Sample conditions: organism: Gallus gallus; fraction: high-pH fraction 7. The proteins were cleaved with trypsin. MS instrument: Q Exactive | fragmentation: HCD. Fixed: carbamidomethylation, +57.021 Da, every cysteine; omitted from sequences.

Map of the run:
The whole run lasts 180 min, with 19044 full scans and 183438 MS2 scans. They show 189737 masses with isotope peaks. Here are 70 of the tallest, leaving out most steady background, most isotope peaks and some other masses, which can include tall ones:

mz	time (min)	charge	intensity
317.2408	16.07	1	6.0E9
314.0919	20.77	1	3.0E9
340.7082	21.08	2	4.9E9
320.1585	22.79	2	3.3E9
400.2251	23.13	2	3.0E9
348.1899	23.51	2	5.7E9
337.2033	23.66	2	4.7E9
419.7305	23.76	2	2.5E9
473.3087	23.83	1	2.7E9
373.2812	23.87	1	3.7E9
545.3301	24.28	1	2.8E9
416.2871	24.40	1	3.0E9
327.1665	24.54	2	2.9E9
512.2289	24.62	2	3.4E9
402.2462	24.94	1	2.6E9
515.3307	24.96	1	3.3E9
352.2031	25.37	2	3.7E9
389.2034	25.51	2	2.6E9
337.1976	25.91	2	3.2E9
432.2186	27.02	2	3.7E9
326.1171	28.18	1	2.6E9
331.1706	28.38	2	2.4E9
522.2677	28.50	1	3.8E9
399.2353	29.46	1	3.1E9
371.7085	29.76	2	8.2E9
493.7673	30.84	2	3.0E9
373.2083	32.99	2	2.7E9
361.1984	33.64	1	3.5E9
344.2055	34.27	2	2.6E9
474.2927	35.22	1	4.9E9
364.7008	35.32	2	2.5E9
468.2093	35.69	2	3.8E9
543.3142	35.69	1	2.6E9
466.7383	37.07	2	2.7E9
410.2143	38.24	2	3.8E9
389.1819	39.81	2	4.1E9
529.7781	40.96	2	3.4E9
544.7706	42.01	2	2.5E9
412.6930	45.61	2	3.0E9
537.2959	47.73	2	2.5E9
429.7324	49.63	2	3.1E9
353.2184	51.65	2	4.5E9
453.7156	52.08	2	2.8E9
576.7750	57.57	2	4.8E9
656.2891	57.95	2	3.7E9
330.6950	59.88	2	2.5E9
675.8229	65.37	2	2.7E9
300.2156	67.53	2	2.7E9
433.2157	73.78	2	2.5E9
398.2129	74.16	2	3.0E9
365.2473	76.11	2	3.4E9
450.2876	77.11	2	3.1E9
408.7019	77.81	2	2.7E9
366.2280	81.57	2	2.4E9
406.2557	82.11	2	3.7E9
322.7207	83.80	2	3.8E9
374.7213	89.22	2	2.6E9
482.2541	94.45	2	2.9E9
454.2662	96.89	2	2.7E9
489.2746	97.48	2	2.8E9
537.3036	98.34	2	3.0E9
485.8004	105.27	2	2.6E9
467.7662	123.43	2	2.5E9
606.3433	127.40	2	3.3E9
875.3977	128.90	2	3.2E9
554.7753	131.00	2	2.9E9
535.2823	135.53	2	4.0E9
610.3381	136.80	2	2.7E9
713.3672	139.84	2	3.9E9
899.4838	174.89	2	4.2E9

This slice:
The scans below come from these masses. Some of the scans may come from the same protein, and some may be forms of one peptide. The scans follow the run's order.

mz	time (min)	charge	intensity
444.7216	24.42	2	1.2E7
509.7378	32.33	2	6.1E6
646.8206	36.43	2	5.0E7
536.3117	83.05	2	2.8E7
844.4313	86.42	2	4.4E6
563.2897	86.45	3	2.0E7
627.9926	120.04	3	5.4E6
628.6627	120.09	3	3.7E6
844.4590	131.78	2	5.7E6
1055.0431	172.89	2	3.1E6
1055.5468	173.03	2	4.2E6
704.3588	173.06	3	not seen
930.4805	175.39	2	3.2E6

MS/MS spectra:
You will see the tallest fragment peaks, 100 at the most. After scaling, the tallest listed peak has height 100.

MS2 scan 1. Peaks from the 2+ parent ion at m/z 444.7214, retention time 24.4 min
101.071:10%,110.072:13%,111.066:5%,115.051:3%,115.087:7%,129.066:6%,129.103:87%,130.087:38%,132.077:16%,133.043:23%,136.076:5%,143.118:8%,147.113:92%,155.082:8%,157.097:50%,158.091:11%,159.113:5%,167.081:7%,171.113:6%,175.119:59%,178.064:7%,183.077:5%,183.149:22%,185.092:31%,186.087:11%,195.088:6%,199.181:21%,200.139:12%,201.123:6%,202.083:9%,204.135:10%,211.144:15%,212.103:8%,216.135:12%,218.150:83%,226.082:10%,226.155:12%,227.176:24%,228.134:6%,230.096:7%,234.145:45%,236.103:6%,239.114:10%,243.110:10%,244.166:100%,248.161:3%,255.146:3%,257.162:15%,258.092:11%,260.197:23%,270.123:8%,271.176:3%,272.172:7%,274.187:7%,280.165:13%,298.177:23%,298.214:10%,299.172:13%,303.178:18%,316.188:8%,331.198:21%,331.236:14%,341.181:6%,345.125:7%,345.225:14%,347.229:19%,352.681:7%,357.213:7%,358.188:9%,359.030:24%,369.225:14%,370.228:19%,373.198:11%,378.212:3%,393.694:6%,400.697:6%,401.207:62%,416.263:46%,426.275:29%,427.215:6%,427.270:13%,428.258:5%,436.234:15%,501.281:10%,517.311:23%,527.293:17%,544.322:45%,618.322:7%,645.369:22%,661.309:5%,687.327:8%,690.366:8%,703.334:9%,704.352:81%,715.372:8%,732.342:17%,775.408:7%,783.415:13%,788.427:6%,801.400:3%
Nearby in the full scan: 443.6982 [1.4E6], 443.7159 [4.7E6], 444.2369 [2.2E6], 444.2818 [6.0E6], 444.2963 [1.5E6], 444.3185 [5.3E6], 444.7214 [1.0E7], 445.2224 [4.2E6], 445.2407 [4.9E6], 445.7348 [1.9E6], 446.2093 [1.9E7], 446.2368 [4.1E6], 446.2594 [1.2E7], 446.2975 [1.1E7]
Fragment ions: y1 +R (175.119) | y2 +V (274.187) | y3 +A (345.225) | y4 +A (416.263) | y5 +Q (544.322) | y6 +C (704.352) | y6^2 (352.681) | y7 +P (801.400) | y7^2 (401.207) | b2 +SP (185.092) | b3 +C (345.125) | y1-NH3 (158.091) | y2-NH3 (257.162) | y5-NH3 (527.293) | y6-NH3 (687.327) | b2-H2O (167.081) | a2 (157.097) | Imm-Q (101.071) | Imm-C(cam) (133.043)
Assignment: SPCQAAVR (prob. 0.98)
Another precursor seems to contribute: GVACTQPR (2+), giving b3 (228.134) | y2 (272.172) | y4 (501.281) | y5 (661.309) | y6 (732.342)

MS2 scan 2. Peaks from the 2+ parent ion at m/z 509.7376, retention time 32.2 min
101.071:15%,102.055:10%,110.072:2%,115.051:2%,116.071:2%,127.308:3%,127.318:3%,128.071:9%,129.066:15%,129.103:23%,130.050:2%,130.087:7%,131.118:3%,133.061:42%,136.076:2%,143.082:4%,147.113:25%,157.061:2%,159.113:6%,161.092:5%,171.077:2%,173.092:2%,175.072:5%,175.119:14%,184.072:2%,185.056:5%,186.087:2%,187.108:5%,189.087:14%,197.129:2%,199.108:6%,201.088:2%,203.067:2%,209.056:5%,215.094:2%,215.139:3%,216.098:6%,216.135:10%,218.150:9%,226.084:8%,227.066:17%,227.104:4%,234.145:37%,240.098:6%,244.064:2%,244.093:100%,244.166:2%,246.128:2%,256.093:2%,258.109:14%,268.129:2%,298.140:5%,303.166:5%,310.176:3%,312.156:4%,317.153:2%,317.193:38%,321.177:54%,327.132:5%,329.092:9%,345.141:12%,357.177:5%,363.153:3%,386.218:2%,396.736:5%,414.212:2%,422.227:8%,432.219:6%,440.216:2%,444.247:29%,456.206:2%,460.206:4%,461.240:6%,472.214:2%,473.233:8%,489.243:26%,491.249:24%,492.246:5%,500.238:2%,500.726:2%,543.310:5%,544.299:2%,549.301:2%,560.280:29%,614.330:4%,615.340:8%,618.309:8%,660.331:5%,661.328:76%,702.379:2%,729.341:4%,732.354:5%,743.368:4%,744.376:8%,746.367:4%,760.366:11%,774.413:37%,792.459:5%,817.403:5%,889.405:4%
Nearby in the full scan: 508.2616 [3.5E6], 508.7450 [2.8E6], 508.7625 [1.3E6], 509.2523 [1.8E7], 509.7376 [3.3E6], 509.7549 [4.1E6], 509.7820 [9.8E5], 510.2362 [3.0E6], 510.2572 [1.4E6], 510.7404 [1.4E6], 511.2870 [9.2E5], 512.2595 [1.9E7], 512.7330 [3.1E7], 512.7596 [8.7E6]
Fragment ions: y1 +K (147.113) | y2 +A (218.150) | y4 +PE (444.247) | y5 +V (543.310) | y7 +GC (760.366) | y8 +E (889.405) | b2 +GA (129.066) | b3 +E (258.109) | y1-H2O (129.103) | y1-NH3 (130.087) | y9-NH3^2 (472.214) | b3-H2O (240.098) | a2 (101.071) | parent-NH3^2 (500.726) | Imm-E (102.055)
Assignment: GAEGCVPEAK via the M+1 peak (prob. 0.75)

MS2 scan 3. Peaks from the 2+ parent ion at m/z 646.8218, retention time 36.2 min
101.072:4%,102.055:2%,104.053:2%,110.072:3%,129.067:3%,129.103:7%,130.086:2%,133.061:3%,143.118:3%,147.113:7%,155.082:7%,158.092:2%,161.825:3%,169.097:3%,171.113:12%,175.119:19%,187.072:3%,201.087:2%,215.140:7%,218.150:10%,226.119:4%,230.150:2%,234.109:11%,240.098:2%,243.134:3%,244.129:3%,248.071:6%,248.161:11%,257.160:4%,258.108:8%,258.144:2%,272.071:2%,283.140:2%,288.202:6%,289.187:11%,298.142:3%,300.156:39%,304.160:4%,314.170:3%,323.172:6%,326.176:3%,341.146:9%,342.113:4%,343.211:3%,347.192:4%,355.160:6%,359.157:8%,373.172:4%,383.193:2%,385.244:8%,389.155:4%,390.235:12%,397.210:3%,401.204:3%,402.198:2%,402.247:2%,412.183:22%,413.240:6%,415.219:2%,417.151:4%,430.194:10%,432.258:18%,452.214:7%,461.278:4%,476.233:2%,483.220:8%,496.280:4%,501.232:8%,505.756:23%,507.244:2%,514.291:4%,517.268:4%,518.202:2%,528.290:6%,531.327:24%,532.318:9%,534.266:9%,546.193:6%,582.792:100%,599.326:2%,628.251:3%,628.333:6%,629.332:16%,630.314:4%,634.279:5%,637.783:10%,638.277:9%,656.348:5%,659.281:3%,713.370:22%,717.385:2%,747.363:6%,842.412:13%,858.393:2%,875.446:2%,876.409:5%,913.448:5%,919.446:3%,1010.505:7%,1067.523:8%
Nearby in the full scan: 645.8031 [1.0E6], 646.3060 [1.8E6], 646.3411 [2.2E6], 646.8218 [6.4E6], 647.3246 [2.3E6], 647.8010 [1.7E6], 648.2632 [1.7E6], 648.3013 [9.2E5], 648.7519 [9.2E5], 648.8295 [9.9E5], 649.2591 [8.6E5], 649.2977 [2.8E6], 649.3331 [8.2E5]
Fragment ions: y1 +R (175.119) | y3 +PA (343.211) | y6 +GGA (528.290) | y7 +A (599.326) | y8 +G (656.348) | y9 +G (713.370) | y10 +E (842.412) | y11 +A (913.448) | y12 +P (1010.505) | y12^2 (505.756) | y13 +G (1067.523) | y13^2 (534.266) | y14^2 +P (582.792) | b2 +GA (129.067) | b3 +P (226.119) | b4 +G (283.140) | y1-NH3 (158.092) | a2 (101.072) | int(AEG-H2O) (240.098) | int(AEG) (258.108) | int(PAE) (298.142) | int(APGP) (323.172) | int(GPAE) (355.160) | int(PAEGG) (412.183) | int(PGPAE) (452.214) | int(PAEGGA) (483.220) | Imm-E (102.055)
Assignment: GAPGPAEGGAGGAPAR (prob. 0.99)

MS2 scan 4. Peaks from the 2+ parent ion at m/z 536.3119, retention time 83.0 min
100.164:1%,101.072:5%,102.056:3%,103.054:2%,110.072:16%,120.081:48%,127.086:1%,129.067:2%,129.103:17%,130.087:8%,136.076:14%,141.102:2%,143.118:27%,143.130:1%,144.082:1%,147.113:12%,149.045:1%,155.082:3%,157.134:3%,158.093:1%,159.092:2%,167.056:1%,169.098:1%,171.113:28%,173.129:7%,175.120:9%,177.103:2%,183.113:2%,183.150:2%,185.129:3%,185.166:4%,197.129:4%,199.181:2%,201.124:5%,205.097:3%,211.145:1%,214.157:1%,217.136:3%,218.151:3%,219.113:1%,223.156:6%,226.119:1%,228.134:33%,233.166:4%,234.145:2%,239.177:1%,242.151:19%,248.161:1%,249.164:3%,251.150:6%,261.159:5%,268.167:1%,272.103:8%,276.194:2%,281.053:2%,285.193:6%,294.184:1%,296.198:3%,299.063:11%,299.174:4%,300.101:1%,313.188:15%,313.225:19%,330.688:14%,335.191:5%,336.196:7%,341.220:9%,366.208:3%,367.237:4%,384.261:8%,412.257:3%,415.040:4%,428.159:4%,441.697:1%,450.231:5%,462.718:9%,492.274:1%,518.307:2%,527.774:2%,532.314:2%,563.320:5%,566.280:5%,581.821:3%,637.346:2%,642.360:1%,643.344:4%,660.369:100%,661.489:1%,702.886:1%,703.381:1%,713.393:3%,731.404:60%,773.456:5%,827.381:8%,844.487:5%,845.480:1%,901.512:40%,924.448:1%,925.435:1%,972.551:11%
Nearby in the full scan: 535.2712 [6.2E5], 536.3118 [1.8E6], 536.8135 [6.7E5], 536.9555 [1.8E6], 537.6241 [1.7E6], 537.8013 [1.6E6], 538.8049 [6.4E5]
Fragment ions: y1 +R (175.120) | y4 +SST (450.231) | y5 +L (563.320) | y6 +P (660.369) | y6^2 (330.688) | y7 +A (731.404) | y7^2 (366.208) | y8 +L (844.487) | y9 +G (901.512) | y10 +A (972.551) | b2 +VA (171.113) | b3 +G (228.134) | b4 +L (341.220) | b5 +A (412.257) | y1-NH3 (158.093) | y6-H2O (642.360) | y6-NH3 (643.344) | y7-H2O (713.393) | a2 (143.118) | a4 (313.225) | a5 (384.261) | int(AG-CO) (101.072) | int(AG) (129.067) | int(AP-CO) (141.102) | int(LA-CO) (157.134) | int(AP) (169.098) | int(LS-CO) (173.129) | int(LS-H2O) (183.113) | int(PL-CO) (183.150) | int(LA) (185.129) | int(LS) (201.124) | int(PL) (211.145) | int(AGL) (242.151) | int(AGLA) (313.188)
Assignment: VAGLAPLSSTR (prob. 0.99)

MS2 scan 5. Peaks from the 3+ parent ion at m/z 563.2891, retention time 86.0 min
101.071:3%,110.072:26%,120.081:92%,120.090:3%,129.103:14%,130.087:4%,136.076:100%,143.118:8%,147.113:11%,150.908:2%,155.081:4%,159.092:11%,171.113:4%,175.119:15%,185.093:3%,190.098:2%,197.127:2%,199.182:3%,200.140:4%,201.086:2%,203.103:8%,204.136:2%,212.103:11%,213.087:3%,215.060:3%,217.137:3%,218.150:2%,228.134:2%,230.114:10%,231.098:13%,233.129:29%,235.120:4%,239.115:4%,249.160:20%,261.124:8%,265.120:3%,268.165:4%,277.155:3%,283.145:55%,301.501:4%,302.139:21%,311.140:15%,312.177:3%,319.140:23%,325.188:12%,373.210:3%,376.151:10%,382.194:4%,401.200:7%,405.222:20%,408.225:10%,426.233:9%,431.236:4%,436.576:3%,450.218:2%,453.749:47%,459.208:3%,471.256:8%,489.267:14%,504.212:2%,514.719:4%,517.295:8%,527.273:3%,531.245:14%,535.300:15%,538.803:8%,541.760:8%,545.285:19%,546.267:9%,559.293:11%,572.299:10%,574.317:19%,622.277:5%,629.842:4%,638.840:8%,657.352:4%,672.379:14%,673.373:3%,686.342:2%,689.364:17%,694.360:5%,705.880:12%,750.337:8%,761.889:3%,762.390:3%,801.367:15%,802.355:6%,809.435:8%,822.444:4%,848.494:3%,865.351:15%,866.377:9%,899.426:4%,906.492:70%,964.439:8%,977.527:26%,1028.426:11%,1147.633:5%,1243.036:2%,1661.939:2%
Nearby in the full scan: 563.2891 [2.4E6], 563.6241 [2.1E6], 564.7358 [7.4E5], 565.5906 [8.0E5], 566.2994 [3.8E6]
Fragment ions: y1 +R (175.119) | y3 +QQ (431.236) | y4 +Q (559.293) | y5 +L (672.379) | y6 +H (809.435) | y6^2 (405.222) | y7 +P (906.492) | y7^2 (453.749) | y8 +A (977.527) | y8^2 (489.267) | y9^2 +V (538.803) | y10 +A (1147.633) | y10^2 (574.317) | y11^2 +E (638.840) | y11^3 (426.233) | y12^2 +T (689.364) | b2 +FY (311.140) | y11-H2O^2 (629.842) | y13-H2O^2 (761.889) | y13-NH3^2 (762.390) | a2 (283.145) | int(AV-CO) (143.118) | int(AV) (171.113) | int(EA) (201.086) | int(TE-CO) (203.103) | int(TE-H2O) (213.087) | int(TE) (231.098) | int(PH) (235.120) | int(YT) (265.120) | int(VAP) (268.165) | int(TEAV) (401.200) | Imm-Q (101.071) | Imm-H (110.072) | Imm-F (120.081) | Imm-Y (136.076)
Assignment: FYTEAVAPHLQQQR (prob. 0.99)

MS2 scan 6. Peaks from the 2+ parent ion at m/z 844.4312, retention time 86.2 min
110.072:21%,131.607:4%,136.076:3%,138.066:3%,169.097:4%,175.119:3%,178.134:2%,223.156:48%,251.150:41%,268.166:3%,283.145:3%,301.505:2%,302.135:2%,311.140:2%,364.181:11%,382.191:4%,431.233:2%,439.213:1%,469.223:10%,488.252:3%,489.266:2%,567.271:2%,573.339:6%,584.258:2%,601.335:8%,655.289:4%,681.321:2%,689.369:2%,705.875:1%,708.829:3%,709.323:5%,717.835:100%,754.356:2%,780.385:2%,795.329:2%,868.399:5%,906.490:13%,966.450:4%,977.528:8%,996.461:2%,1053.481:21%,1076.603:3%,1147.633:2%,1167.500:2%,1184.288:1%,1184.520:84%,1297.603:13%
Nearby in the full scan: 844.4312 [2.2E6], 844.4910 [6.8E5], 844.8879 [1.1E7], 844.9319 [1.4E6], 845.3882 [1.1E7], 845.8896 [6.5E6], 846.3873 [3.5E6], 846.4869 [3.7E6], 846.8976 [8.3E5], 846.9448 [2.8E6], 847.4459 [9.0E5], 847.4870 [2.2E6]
Same neutral mass as scan 5, in a different charge state and at about the same time. Shared peaks include scan 5's b2, y1, y3, y7, y8, y8^2, y10 and y12^2.
Fragment ions: y1 +R (175.119) | y3 +QQ (431.233) | y7 (906.490) | y8 +A (977.528) | y8^2 (489.266) | y9 +V (1076.603) | y10 +A (1147.633) | y12^2 +TE (689.369) | b2 +FY (311.140) | a2 (283.145) | Imm-H (110.072) | Imm-Y (136.076)
Assignment: FYTEAVAPHLQQQR (prob. 0.90)

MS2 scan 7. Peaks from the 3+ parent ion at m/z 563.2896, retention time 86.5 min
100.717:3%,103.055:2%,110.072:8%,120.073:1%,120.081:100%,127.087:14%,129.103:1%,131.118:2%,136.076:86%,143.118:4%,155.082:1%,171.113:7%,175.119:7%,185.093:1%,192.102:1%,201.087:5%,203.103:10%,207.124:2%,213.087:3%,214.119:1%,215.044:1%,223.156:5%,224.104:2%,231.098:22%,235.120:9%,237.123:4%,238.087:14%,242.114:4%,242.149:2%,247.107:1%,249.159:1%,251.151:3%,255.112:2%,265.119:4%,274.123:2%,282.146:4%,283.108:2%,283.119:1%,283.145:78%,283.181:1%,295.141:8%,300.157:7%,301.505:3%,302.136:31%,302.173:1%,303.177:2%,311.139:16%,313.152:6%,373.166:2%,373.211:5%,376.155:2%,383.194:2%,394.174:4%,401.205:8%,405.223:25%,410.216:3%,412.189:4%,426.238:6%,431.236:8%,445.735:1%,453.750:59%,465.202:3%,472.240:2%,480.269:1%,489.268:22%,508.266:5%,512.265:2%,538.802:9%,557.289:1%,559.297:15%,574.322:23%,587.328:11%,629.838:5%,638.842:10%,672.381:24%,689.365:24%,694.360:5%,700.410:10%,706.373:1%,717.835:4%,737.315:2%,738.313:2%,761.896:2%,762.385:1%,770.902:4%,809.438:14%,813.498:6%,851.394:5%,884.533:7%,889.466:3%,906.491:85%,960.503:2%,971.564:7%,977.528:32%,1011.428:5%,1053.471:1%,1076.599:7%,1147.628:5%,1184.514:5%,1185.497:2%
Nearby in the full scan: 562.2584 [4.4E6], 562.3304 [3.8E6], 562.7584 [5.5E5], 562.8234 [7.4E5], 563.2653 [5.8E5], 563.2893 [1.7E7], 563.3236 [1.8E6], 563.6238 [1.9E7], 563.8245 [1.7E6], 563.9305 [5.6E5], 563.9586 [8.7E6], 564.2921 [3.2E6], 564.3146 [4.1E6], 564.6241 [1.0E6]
The same neutral mass as scan 6, at another charge and at about the same time. The peaks in common include that scan's y1, y3, y7, y8, y8^2, y9, y10 and y12^2.
Fragment ions: y1 +R (175.119) | y2 +Q (303.177) | y3 +Q (431.236) | y4 +Q (559.297) | y5 +L (672.381) | y6 +H (809.438) | y6^2 (405.223) | y7 +P (906.491) | y7^2 (453.750) | y8 +A (977.528) | y8^2 (489.268) | y9 +V (1076.599) | y9^2 (538.802) | y10 +A (1147.628) | y10^2 (574.322) | y11^2 +E (638.842) | y12^2 +T (689.365) | y13^2 +Y (770.902) | b2 +FY (311.139) | b3 +T (412.189) | y7-NH3 (889.466) | y8-NH3 (960.503) | y11-H2O^2 (629.838) | y13-H2O^2 (761.896) | y13-NH3^2 (762.385) | b3-H2O (394.174) | a2 (283.145) | parent-H2O^3 (557.289) | int(AV-CO) (143.118) | int(AV) (171.113) | int(EA) (201.087) | int(TE-CO) (203.103) | int(PH-CO) (207.124) | int(TE-H2O) (213.087) | int(HL-CO) (223.156) | int(TE) (231.098) | int(PH) (235.120) | int(YT-CO) (237.123) | int(LQ) (242.149) | int(YT-H2O) (247.107) | int(HL) (251.151) | int(YT) (265.119) | int(EAV-H2O) (282.146) | int(EAV) (300.157) | int(TEA) (302.136) | int(TEAV) (401.205) | Imm-H (110.072) | Imm-F (120.081) | Imm-Y (136.076)
Assignment: FYTEAVAPHLQQQR (prob. 0.99)

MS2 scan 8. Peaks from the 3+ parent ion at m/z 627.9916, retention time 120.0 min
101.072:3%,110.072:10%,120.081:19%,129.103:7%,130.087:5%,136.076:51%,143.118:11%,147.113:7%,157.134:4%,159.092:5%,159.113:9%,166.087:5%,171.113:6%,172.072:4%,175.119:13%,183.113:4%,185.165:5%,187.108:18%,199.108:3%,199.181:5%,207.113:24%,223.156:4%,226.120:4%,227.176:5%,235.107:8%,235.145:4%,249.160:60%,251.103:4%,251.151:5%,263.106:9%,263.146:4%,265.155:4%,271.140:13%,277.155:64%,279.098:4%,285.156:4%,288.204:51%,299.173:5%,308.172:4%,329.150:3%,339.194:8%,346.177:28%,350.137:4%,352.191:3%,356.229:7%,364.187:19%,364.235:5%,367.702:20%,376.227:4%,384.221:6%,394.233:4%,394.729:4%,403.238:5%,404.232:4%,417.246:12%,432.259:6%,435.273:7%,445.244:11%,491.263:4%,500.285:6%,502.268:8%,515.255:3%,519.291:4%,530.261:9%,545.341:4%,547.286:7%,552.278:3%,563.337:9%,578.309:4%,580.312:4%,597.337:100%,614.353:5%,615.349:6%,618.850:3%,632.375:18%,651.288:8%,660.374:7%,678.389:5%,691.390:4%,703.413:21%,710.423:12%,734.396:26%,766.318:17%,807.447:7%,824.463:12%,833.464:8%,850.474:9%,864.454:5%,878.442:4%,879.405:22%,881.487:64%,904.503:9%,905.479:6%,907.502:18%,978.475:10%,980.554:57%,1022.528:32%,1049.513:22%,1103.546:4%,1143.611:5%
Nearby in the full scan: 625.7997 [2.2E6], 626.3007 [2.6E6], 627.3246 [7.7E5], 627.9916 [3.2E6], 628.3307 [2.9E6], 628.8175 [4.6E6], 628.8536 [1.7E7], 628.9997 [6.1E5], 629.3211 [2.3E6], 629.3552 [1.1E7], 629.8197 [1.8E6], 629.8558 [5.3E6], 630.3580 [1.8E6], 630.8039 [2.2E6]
Fragment ions: y1 +K (147.113) | y3 +WA (404.232) | y4 +S (491.263) | y5 +C (651.288) | y6 +D (766.318) | y7 +I (879.405) | y8 +V (978.475) | y9 +A (1049.513) | b2 +HI (251.151) | b3 +I (364.235) | b4 +A (435.273) | b5 +Q (563.337) | b6^2 +N (339.194) | b7 +G (734.396) | b7^2 (367.702) | b8 +V (833.464) | b9 +A (904.503) | y1-H2O (129.103) | y1-NH3 (130.087) | a2 (223.156) | Imm-Q (101.072) | Imm-H (110.072) | Imm-W (159.092)
Assignment: HIIAQNGVAVIDCSWAK (prob. 0.99)
Another precursor seems to contribute: IYVGNLPPDIR (2+), giving y1 (175.119) | b2 (277.155) | y2 (288.204) | b3 (376.227) | y4 (500.285) | b5 (547.286) | y5 (597.337) | b6 (660.374) | y6 (710.423) | y7 (824.463) | y8 (881.487) | y9 (980.554)

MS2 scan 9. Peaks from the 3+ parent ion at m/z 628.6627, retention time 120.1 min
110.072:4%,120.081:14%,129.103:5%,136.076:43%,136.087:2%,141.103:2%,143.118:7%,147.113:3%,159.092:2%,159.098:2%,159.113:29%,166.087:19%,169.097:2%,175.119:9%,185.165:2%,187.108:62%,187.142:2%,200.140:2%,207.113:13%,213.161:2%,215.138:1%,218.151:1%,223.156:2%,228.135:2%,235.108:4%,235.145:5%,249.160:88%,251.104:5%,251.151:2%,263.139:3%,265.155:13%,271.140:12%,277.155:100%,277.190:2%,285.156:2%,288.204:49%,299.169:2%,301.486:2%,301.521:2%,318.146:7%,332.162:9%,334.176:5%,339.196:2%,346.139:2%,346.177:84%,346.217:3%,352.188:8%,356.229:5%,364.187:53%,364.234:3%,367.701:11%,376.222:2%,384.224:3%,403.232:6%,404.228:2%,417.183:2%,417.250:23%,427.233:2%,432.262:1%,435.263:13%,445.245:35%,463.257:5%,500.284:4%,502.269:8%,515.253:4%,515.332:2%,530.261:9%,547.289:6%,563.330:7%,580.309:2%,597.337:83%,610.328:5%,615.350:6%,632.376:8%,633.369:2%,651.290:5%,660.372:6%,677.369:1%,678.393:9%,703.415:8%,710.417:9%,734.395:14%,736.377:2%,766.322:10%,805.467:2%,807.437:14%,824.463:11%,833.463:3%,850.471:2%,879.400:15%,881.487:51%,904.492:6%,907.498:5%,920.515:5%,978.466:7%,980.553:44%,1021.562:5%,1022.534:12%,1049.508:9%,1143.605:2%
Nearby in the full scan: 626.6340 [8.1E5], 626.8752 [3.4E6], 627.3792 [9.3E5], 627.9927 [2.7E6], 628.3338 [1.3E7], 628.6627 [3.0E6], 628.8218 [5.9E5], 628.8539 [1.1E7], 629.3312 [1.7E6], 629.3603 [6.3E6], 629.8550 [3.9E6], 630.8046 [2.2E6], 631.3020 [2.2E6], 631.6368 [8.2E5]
Fragment ions: y1 +K (147.113) | y2 +A (218.151) | y3 +W (404.228) | y5 +CS (651.290) | y6 +D (766.322) | y7 +I (879.400) | y8 +V (978.466) | y9 +A (1049.508) | b2 +HI (251.151) | b3 +I (364.234) | b4 +A (435.263) | b5 +Q (563.330) | b6 +N (677.369) | b6^2 (339.196) | b7 +G (734.395) | b7^2 (367.701) | b8 +V (833.463) | b9 +A (904.492) | y1-H2O (129.103) | y2-H2O (200.140) | b3-H2O (346.217) | a2 (223.156) | a8 (805.467) | Imm-H (110.072) | Imm-W (159.092)
Assignment: HIIAQNGVAVIDCSWAK via the M+2 peak (prob. 0.90)

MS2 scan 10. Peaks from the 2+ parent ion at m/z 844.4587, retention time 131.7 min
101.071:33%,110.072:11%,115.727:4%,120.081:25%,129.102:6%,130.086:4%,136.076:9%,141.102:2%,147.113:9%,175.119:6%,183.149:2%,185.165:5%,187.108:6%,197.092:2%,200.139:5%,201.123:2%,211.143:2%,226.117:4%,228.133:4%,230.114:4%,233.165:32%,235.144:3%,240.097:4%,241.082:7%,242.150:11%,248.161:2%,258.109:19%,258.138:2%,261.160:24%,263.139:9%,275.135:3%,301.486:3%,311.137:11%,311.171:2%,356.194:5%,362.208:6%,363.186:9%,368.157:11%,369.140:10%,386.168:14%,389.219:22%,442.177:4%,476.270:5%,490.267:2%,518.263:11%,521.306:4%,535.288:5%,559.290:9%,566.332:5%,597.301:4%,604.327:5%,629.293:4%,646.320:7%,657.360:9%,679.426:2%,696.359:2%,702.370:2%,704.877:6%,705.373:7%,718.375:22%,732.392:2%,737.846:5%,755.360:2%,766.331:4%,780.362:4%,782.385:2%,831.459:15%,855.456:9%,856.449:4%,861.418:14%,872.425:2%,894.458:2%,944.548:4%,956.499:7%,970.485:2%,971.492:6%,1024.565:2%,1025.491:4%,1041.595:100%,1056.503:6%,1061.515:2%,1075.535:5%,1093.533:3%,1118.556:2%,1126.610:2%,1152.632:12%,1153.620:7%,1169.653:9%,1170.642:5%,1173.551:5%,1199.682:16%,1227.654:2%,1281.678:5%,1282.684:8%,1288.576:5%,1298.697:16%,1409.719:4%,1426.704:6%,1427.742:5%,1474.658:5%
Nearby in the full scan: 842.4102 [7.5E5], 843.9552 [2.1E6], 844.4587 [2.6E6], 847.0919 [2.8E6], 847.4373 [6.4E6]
Fragment ions: y1 +K (147.113) | y3 +SE (363.186) | y4 +L (476.270) | y5 +Q (604.327) | y6 +N (718.375) | y7 +I (831.459) | y8 +I (944.548) | y9 +P (1041.595) | y9^2 (521.306) | y10 +Q (1169.653) | y11 +E (1298.697) | b2 +FL (261.160) | b3 +Q (389.219) | b4 +E (518.263) | b5 +Q (646.320) | b7 +PI (856.449) | y1-H2O (129.102) | y1-NH3 (130.086) | y9-NH3 (1024.565) | y10-NH3 (1152.632) | y11-NH3 (1281.678) | y12-NH3 (1409.719) | y12-H2O^2 (704.877) | y12-NH3^2 (705.373) | b5-NH3 (629.293) | a2 (233.165) | a4 (490.267) | int(PI-CO) (183.149) | int(IN-CO) (200.139) | int(LS) (201.123) | int(PI) (211.143) | int(QP) (226.117) | int(IN) (228.133) | int(QE-CO) (230.114) | int(QE-H2O) (240.097) | int(LQ) (242.150) | int(QE) (258.109) | int(INQ) (356.194) | int(QEQ-H2O) (368.157) | int(QEQ) (386.168) | int(PIINQ) (566.332) | Imm-Q (101.071) | Imm-F (120.081) | y11-NH3 iso1 (1282.684)
Assignment: FLQEQPIINQLSEK via the M+1 peak (prob. 0.99)

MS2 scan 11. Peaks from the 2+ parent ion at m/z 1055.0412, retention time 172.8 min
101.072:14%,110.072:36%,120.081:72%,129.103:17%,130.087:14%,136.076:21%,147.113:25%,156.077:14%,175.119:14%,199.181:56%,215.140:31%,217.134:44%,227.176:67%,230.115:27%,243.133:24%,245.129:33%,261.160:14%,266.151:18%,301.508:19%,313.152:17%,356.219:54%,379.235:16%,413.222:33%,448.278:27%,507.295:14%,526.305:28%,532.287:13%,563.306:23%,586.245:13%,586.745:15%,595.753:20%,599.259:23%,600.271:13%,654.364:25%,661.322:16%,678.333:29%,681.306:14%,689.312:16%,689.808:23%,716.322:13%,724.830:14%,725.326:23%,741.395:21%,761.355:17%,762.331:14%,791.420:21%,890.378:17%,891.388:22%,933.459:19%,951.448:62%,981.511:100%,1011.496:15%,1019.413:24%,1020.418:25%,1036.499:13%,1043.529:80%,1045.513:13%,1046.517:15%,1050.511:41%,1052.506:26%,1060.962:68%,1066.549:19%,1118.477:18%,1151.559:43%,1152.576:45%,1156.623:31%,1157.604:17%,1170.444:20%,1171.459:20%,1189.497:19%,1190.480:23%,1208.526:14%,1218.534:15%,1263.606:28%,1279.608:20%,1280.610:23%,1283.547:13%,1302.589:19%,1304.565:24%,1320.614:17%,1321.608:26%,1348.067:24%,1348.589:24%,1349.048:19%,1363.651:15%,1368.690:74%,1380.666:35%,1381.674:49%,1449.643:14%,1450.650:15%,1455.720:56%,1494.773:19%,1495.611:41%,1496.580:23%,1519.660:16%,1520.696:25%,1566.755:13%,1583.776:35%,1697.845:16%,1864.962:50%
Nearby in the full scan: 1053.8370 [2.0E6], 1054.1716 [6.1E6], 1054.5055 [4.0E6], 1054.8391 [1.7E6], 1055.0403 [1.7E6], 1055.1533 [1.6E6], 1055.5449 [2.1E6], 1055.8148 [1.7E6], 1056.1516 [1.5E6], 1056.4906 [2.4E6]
Fragment ions: y1 +R (175.119) | y4 +QQT (532.287) | y5 +E (661.322) | y8 +PWV (1043.529) | y9 +I (1156.623) | y11 +PD (1368.690) | y12 +S (1455.720) | y13 +Q (1583.776) | y16 +PAL (1864.962) | y17^2 +P (981.511) | b2 +FP (245.129) | b4 +PA (413.222) | b5 +L (526.305) | b6 +Q (654.364) | b7 +S (741.395) | b10 +PDI (1066.549) | y13-NH3 (1566.755) | a2 (217.134) | parent-NH3^2 (1046.517) | int(PPA) (266.151) | int(QSP) (313.152) | int(PPAL) (379.235) | int(PPALQ) (507.295) | Imm-Q (101.072) | Imm-F (120.081)
Assignment: FPPALQSPDIPWVEQQTR (prob. 0.99)

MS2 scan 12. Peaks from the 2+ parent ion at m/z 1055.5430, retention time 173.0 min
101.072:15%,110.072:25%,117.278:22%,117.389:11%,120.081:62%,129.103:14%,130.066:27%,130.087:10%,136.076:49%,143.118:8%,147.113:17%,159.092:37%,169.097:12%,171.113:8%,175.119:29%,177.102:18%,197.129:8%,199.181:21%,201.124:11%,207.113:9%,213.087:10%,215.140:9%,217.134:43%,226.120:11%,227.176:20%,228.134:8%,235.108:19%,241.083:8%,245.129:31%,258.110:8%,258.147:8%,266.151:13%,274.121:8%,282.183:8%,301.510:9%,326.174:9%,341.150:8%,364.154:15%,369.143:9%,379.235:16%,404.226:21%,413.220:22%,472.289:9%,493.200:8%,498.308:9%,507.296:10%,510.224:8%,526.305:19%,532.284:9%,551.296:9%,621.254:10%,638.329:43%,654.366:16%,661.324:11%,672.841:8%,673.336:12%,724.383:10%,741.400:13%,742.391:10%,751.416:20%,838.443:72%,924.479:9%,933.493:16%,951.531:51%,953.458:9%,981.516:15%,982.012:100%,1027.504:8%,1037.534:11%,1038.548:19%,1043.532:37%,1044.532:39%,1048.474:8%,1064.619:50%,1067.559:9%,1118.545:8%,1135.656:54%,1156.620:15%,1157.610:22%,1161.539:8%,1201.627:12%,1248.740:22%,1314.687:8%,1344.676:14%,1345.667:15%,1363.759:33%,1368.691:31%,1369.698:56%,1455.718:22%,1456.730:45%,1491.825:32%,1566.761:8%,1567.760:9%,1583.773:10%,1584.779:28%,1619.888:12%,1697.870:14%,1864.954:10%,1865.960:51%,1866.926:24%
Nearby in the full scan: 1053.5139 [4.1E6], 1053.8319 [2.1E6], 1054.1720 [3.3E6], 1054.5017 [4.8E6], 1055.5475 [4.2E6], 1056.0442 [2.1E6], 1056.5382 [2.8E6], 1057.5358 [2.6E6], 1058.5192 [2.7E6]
Fragment ions: y1 +R (175.119) | y3 +QT (404.226) | y4 +Q (532.284) | y5 +E (661.324) | y8 +PWV (1043.532) | y9 +I (1156.620) | y11 +PD (1368.691) | y12 +S (1455.718) | y13 +Q (1583.773) | y16 +PAL (1864.954) | y17^2 +P (981.516) | b2 +FP (245.129) | b4 +PA (413.220) | b5 +L (526.305) | b6 +Q (654.366) | b7 +S (741.400) | b8 +P (838.443) | b9 +D (953.458) | y6-H2O (742.391) | y13-NH3 (1566.761) | y16-NH3^2 (924.479) | a2 (217.134) | a5 (498.308) | int(PPA) (266.151) | int(PAL) (282.183) | int(PDI) (326.174) | int(PPAL) (379.235) | int(PPALQ) (507.296) | Imm-Q (101.072) | Imm-F (120.081) | Imm-W (159.092) | y17^2 iso1 (982.012) | y8 iso1 (1044.532) | y11 iso1 (1369.698) | y12 iso1 (1456.730) | y13-NH3 iso1 (1567.760) | y13 iso1 (1584.779) | y16 iso1 (1865.960)
Assignment: FPPALQSPDIPWVEQQTR via the M+1 peak (prob. 0.99)

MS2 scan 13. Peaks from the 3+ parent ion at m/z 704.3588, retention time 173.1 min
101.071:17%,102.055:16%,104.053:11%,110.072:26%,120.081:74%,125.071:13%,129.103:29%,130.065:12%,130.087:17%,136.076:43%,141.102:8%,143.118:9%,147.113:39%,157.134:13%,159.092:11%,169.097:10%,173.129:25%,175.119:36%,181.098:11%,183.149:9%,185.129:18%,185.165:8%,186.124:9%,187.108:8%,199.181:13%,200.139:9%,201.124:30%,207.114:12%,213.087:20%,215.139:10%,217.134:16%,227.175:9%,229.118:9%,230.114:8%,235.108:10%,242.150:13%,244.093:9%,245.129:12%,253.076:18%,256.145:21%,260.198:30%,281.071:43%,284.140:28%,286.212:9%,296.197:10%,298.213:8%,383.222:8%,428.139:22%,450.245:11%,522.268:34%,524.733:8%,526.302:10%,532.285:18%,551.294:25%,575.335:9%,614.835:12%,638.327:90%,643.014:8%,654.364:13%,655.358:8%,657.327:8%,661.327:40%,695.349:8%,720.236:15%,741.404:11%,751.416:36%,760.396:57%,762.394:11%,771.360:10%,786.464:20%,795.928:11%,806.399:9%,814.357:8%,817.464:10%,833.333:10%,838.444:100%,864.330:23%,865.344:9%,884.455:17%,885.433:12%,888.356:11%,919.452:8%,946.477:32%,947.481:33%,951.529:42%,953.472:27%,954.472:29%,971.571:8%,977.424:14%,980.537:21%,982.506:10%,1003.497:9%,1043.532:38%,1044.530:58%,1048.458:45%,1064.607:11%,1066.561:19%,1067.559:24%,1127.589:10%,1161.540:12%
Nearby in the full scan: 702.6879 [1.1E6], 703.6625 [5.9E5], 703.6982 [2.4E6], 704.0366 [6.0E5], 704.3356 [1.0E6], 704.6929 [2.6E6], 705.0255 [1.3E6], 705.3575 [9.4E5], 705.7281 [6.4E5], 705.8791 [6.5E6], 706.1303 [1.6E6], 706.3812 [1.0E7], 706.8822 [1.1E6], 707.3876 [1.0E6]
Fragment ions: y1 +R (175.119) | y4 +QQT (532.285) | y5 +E (661.327) | y6 +V (760.396) | y7 +W (946.477) | y8 +P (1043.532) | y8^2 (522.268) | y15^2 (884.455) | b2 +FP (245.129) | b5 +PAL (526.302) | b6 +Q (654.364) | b7 +S (741.404) | b8 +P (838.444) | b9 +D (953.472) | b10 +I (1066.561) | a2 (217.134) | Imm-Q (101.071) | Imm-E (102.055) | Imm-F (120.081) | Imm-W (159.092) | y7 iso1 (947.481) | b9 iso1 (954.472) | y8 iso1 (1044.530) | b10 iso1 (1067.559)
Assignment: FPPALQSPDIPWVEQQTR via the M+2 peak (prob. 0.85); alternatively FPPALQ[Deamidated]SPDIPWVEQQTR via the M+1 peak (prob. 0.05)
Deamidation and a 13C precursor both add about 1 Da.

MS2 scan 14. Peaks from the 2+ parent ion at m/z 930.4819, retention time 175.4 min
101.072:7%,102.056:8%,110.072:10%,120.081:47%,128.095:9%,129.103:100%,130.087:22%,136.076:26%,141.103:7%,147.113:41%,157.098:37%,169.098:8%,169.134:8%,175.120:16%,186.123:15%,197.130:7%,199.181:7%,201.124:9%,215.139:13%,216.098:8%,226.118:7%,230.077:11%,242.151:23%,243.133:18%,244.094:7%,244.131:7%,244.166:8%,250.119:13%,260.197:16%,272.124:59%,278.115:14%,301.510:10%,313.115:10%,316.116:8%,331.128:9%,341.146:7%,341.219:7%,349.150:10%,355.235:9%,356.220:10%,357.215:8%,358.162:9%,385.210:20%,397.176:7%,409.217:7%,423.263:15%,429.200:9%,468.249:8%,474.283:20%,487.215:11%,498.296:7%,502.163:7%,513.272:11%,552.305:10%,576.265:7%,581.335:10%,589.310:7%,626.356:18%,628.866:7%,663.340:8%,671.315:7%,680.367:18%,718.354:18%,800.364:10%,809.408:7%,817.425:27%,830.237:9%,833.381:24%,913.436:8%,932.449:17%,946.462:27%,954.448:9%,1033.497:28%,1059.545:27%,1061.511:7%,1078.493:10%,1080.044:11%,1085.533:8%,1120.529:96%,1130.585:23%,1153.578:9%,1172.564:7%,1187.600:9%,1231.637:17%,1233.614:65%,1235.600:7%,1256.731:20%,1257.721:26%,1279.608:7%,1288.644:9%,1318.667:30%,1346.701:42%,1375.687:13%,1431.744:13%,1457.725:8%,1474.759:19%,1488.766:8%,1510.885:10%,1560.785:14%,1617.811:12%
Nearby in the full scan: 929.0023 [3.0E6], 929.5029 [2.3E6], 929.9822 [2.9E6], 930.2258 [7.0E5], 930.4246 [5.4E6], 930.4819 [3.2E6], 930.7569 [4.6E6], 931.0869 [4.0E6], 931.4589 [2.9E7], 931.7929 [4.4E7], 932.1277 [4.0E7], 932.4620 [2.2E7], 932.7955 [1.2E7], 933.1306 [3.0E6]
Fragment ions: y1 +R (175.120) | y3 +WI (474.283) | y4 +D (589.310) | y5 +E (718.354) | y6 +D (833.381) | y7 +V (932.449) | y8 +T (1033.497) | y9 +S (1120.529) | y10 +L (1233.614) | y11 +L (1346.701) | y12 +Q (1474.759) | b3 +GDV (272.124) | b4 +L (385.210) | b5 +Q (513.272) | b6 +L (626.356) | y12-NH3 (1457.725) | a3 (244.131) | a4 (357.215) | int(VLQ) (341.219) | int(LQL) (355.235) | Imm-Q (101.072) | Imm-E (102.056)
Assignment: GDVLQLLSTVDEDWIR via the M+1 peak (prob. 0.99)

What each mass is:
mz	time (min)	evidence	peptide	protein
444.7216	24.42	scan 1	SPCQAAVR	RUSC1
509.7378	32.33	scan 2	GAEGCVPEAK via the M+1 peak (uncertain)	TSR3, if the peptide is right
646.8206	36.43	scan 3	GAPGPAEGGAGGAPAR	YQAJDC
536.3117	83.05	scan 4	VAGLAPLSSTR	RUSC1
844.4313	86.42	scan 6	FYTEAVAPHLQQQR	YQAJDC
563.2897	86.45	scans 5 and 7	FYTEAVAPHLQQQR	YQAJDC
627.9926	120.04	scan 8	HIIAQNGVAVIDCSWAK	TSR3
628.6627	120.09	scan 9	HIIAQNGVAVIDCSWAK via the M+2 peak	TSR3
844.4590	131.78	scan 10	FLQEQPIINQLSEK via the M+1 peak	TSR3
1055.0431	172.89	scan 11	FPPALQSPDIPWVEQQTR	YQAJDC
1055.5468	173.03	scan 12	FPPALQSPDIPWVEQQTR via the M+1 peak	YQAJDC
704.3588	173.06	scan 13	FPPALQSPDIPWVEQQTR via the M+2 peak	YQAJDC
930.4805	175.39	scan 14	GDVLQLLSTVDEDWIR via the M+1 peak	RUSC1

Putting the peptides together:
- Scans 1, 4 and 14: 3 peptides of RUN and SH3 domain containing 1 (RUSC1, A0A8V1ADJ9). These scans cover residues 365-375, 513-520 and 800-815 of its 834 residues.
- Scans 3, 5, 6, 7, 11, 12 and 13: 3 peptides of YqaJ viral recombinase domain-containing protein (YQAJDC, A0A8V0Z8F5). These scans cover residues 87-102, 124-141 and 347-360 of its 370 residues.
- Scans 8, 9 and 10: 2 peptides of 18S rRNA aminocarboxypropyltransferase (TSR3, A0A8V0ZE90). These scans cover residues 119-135 and 298-311 of its 311 residues. Scan 2 may belong here too.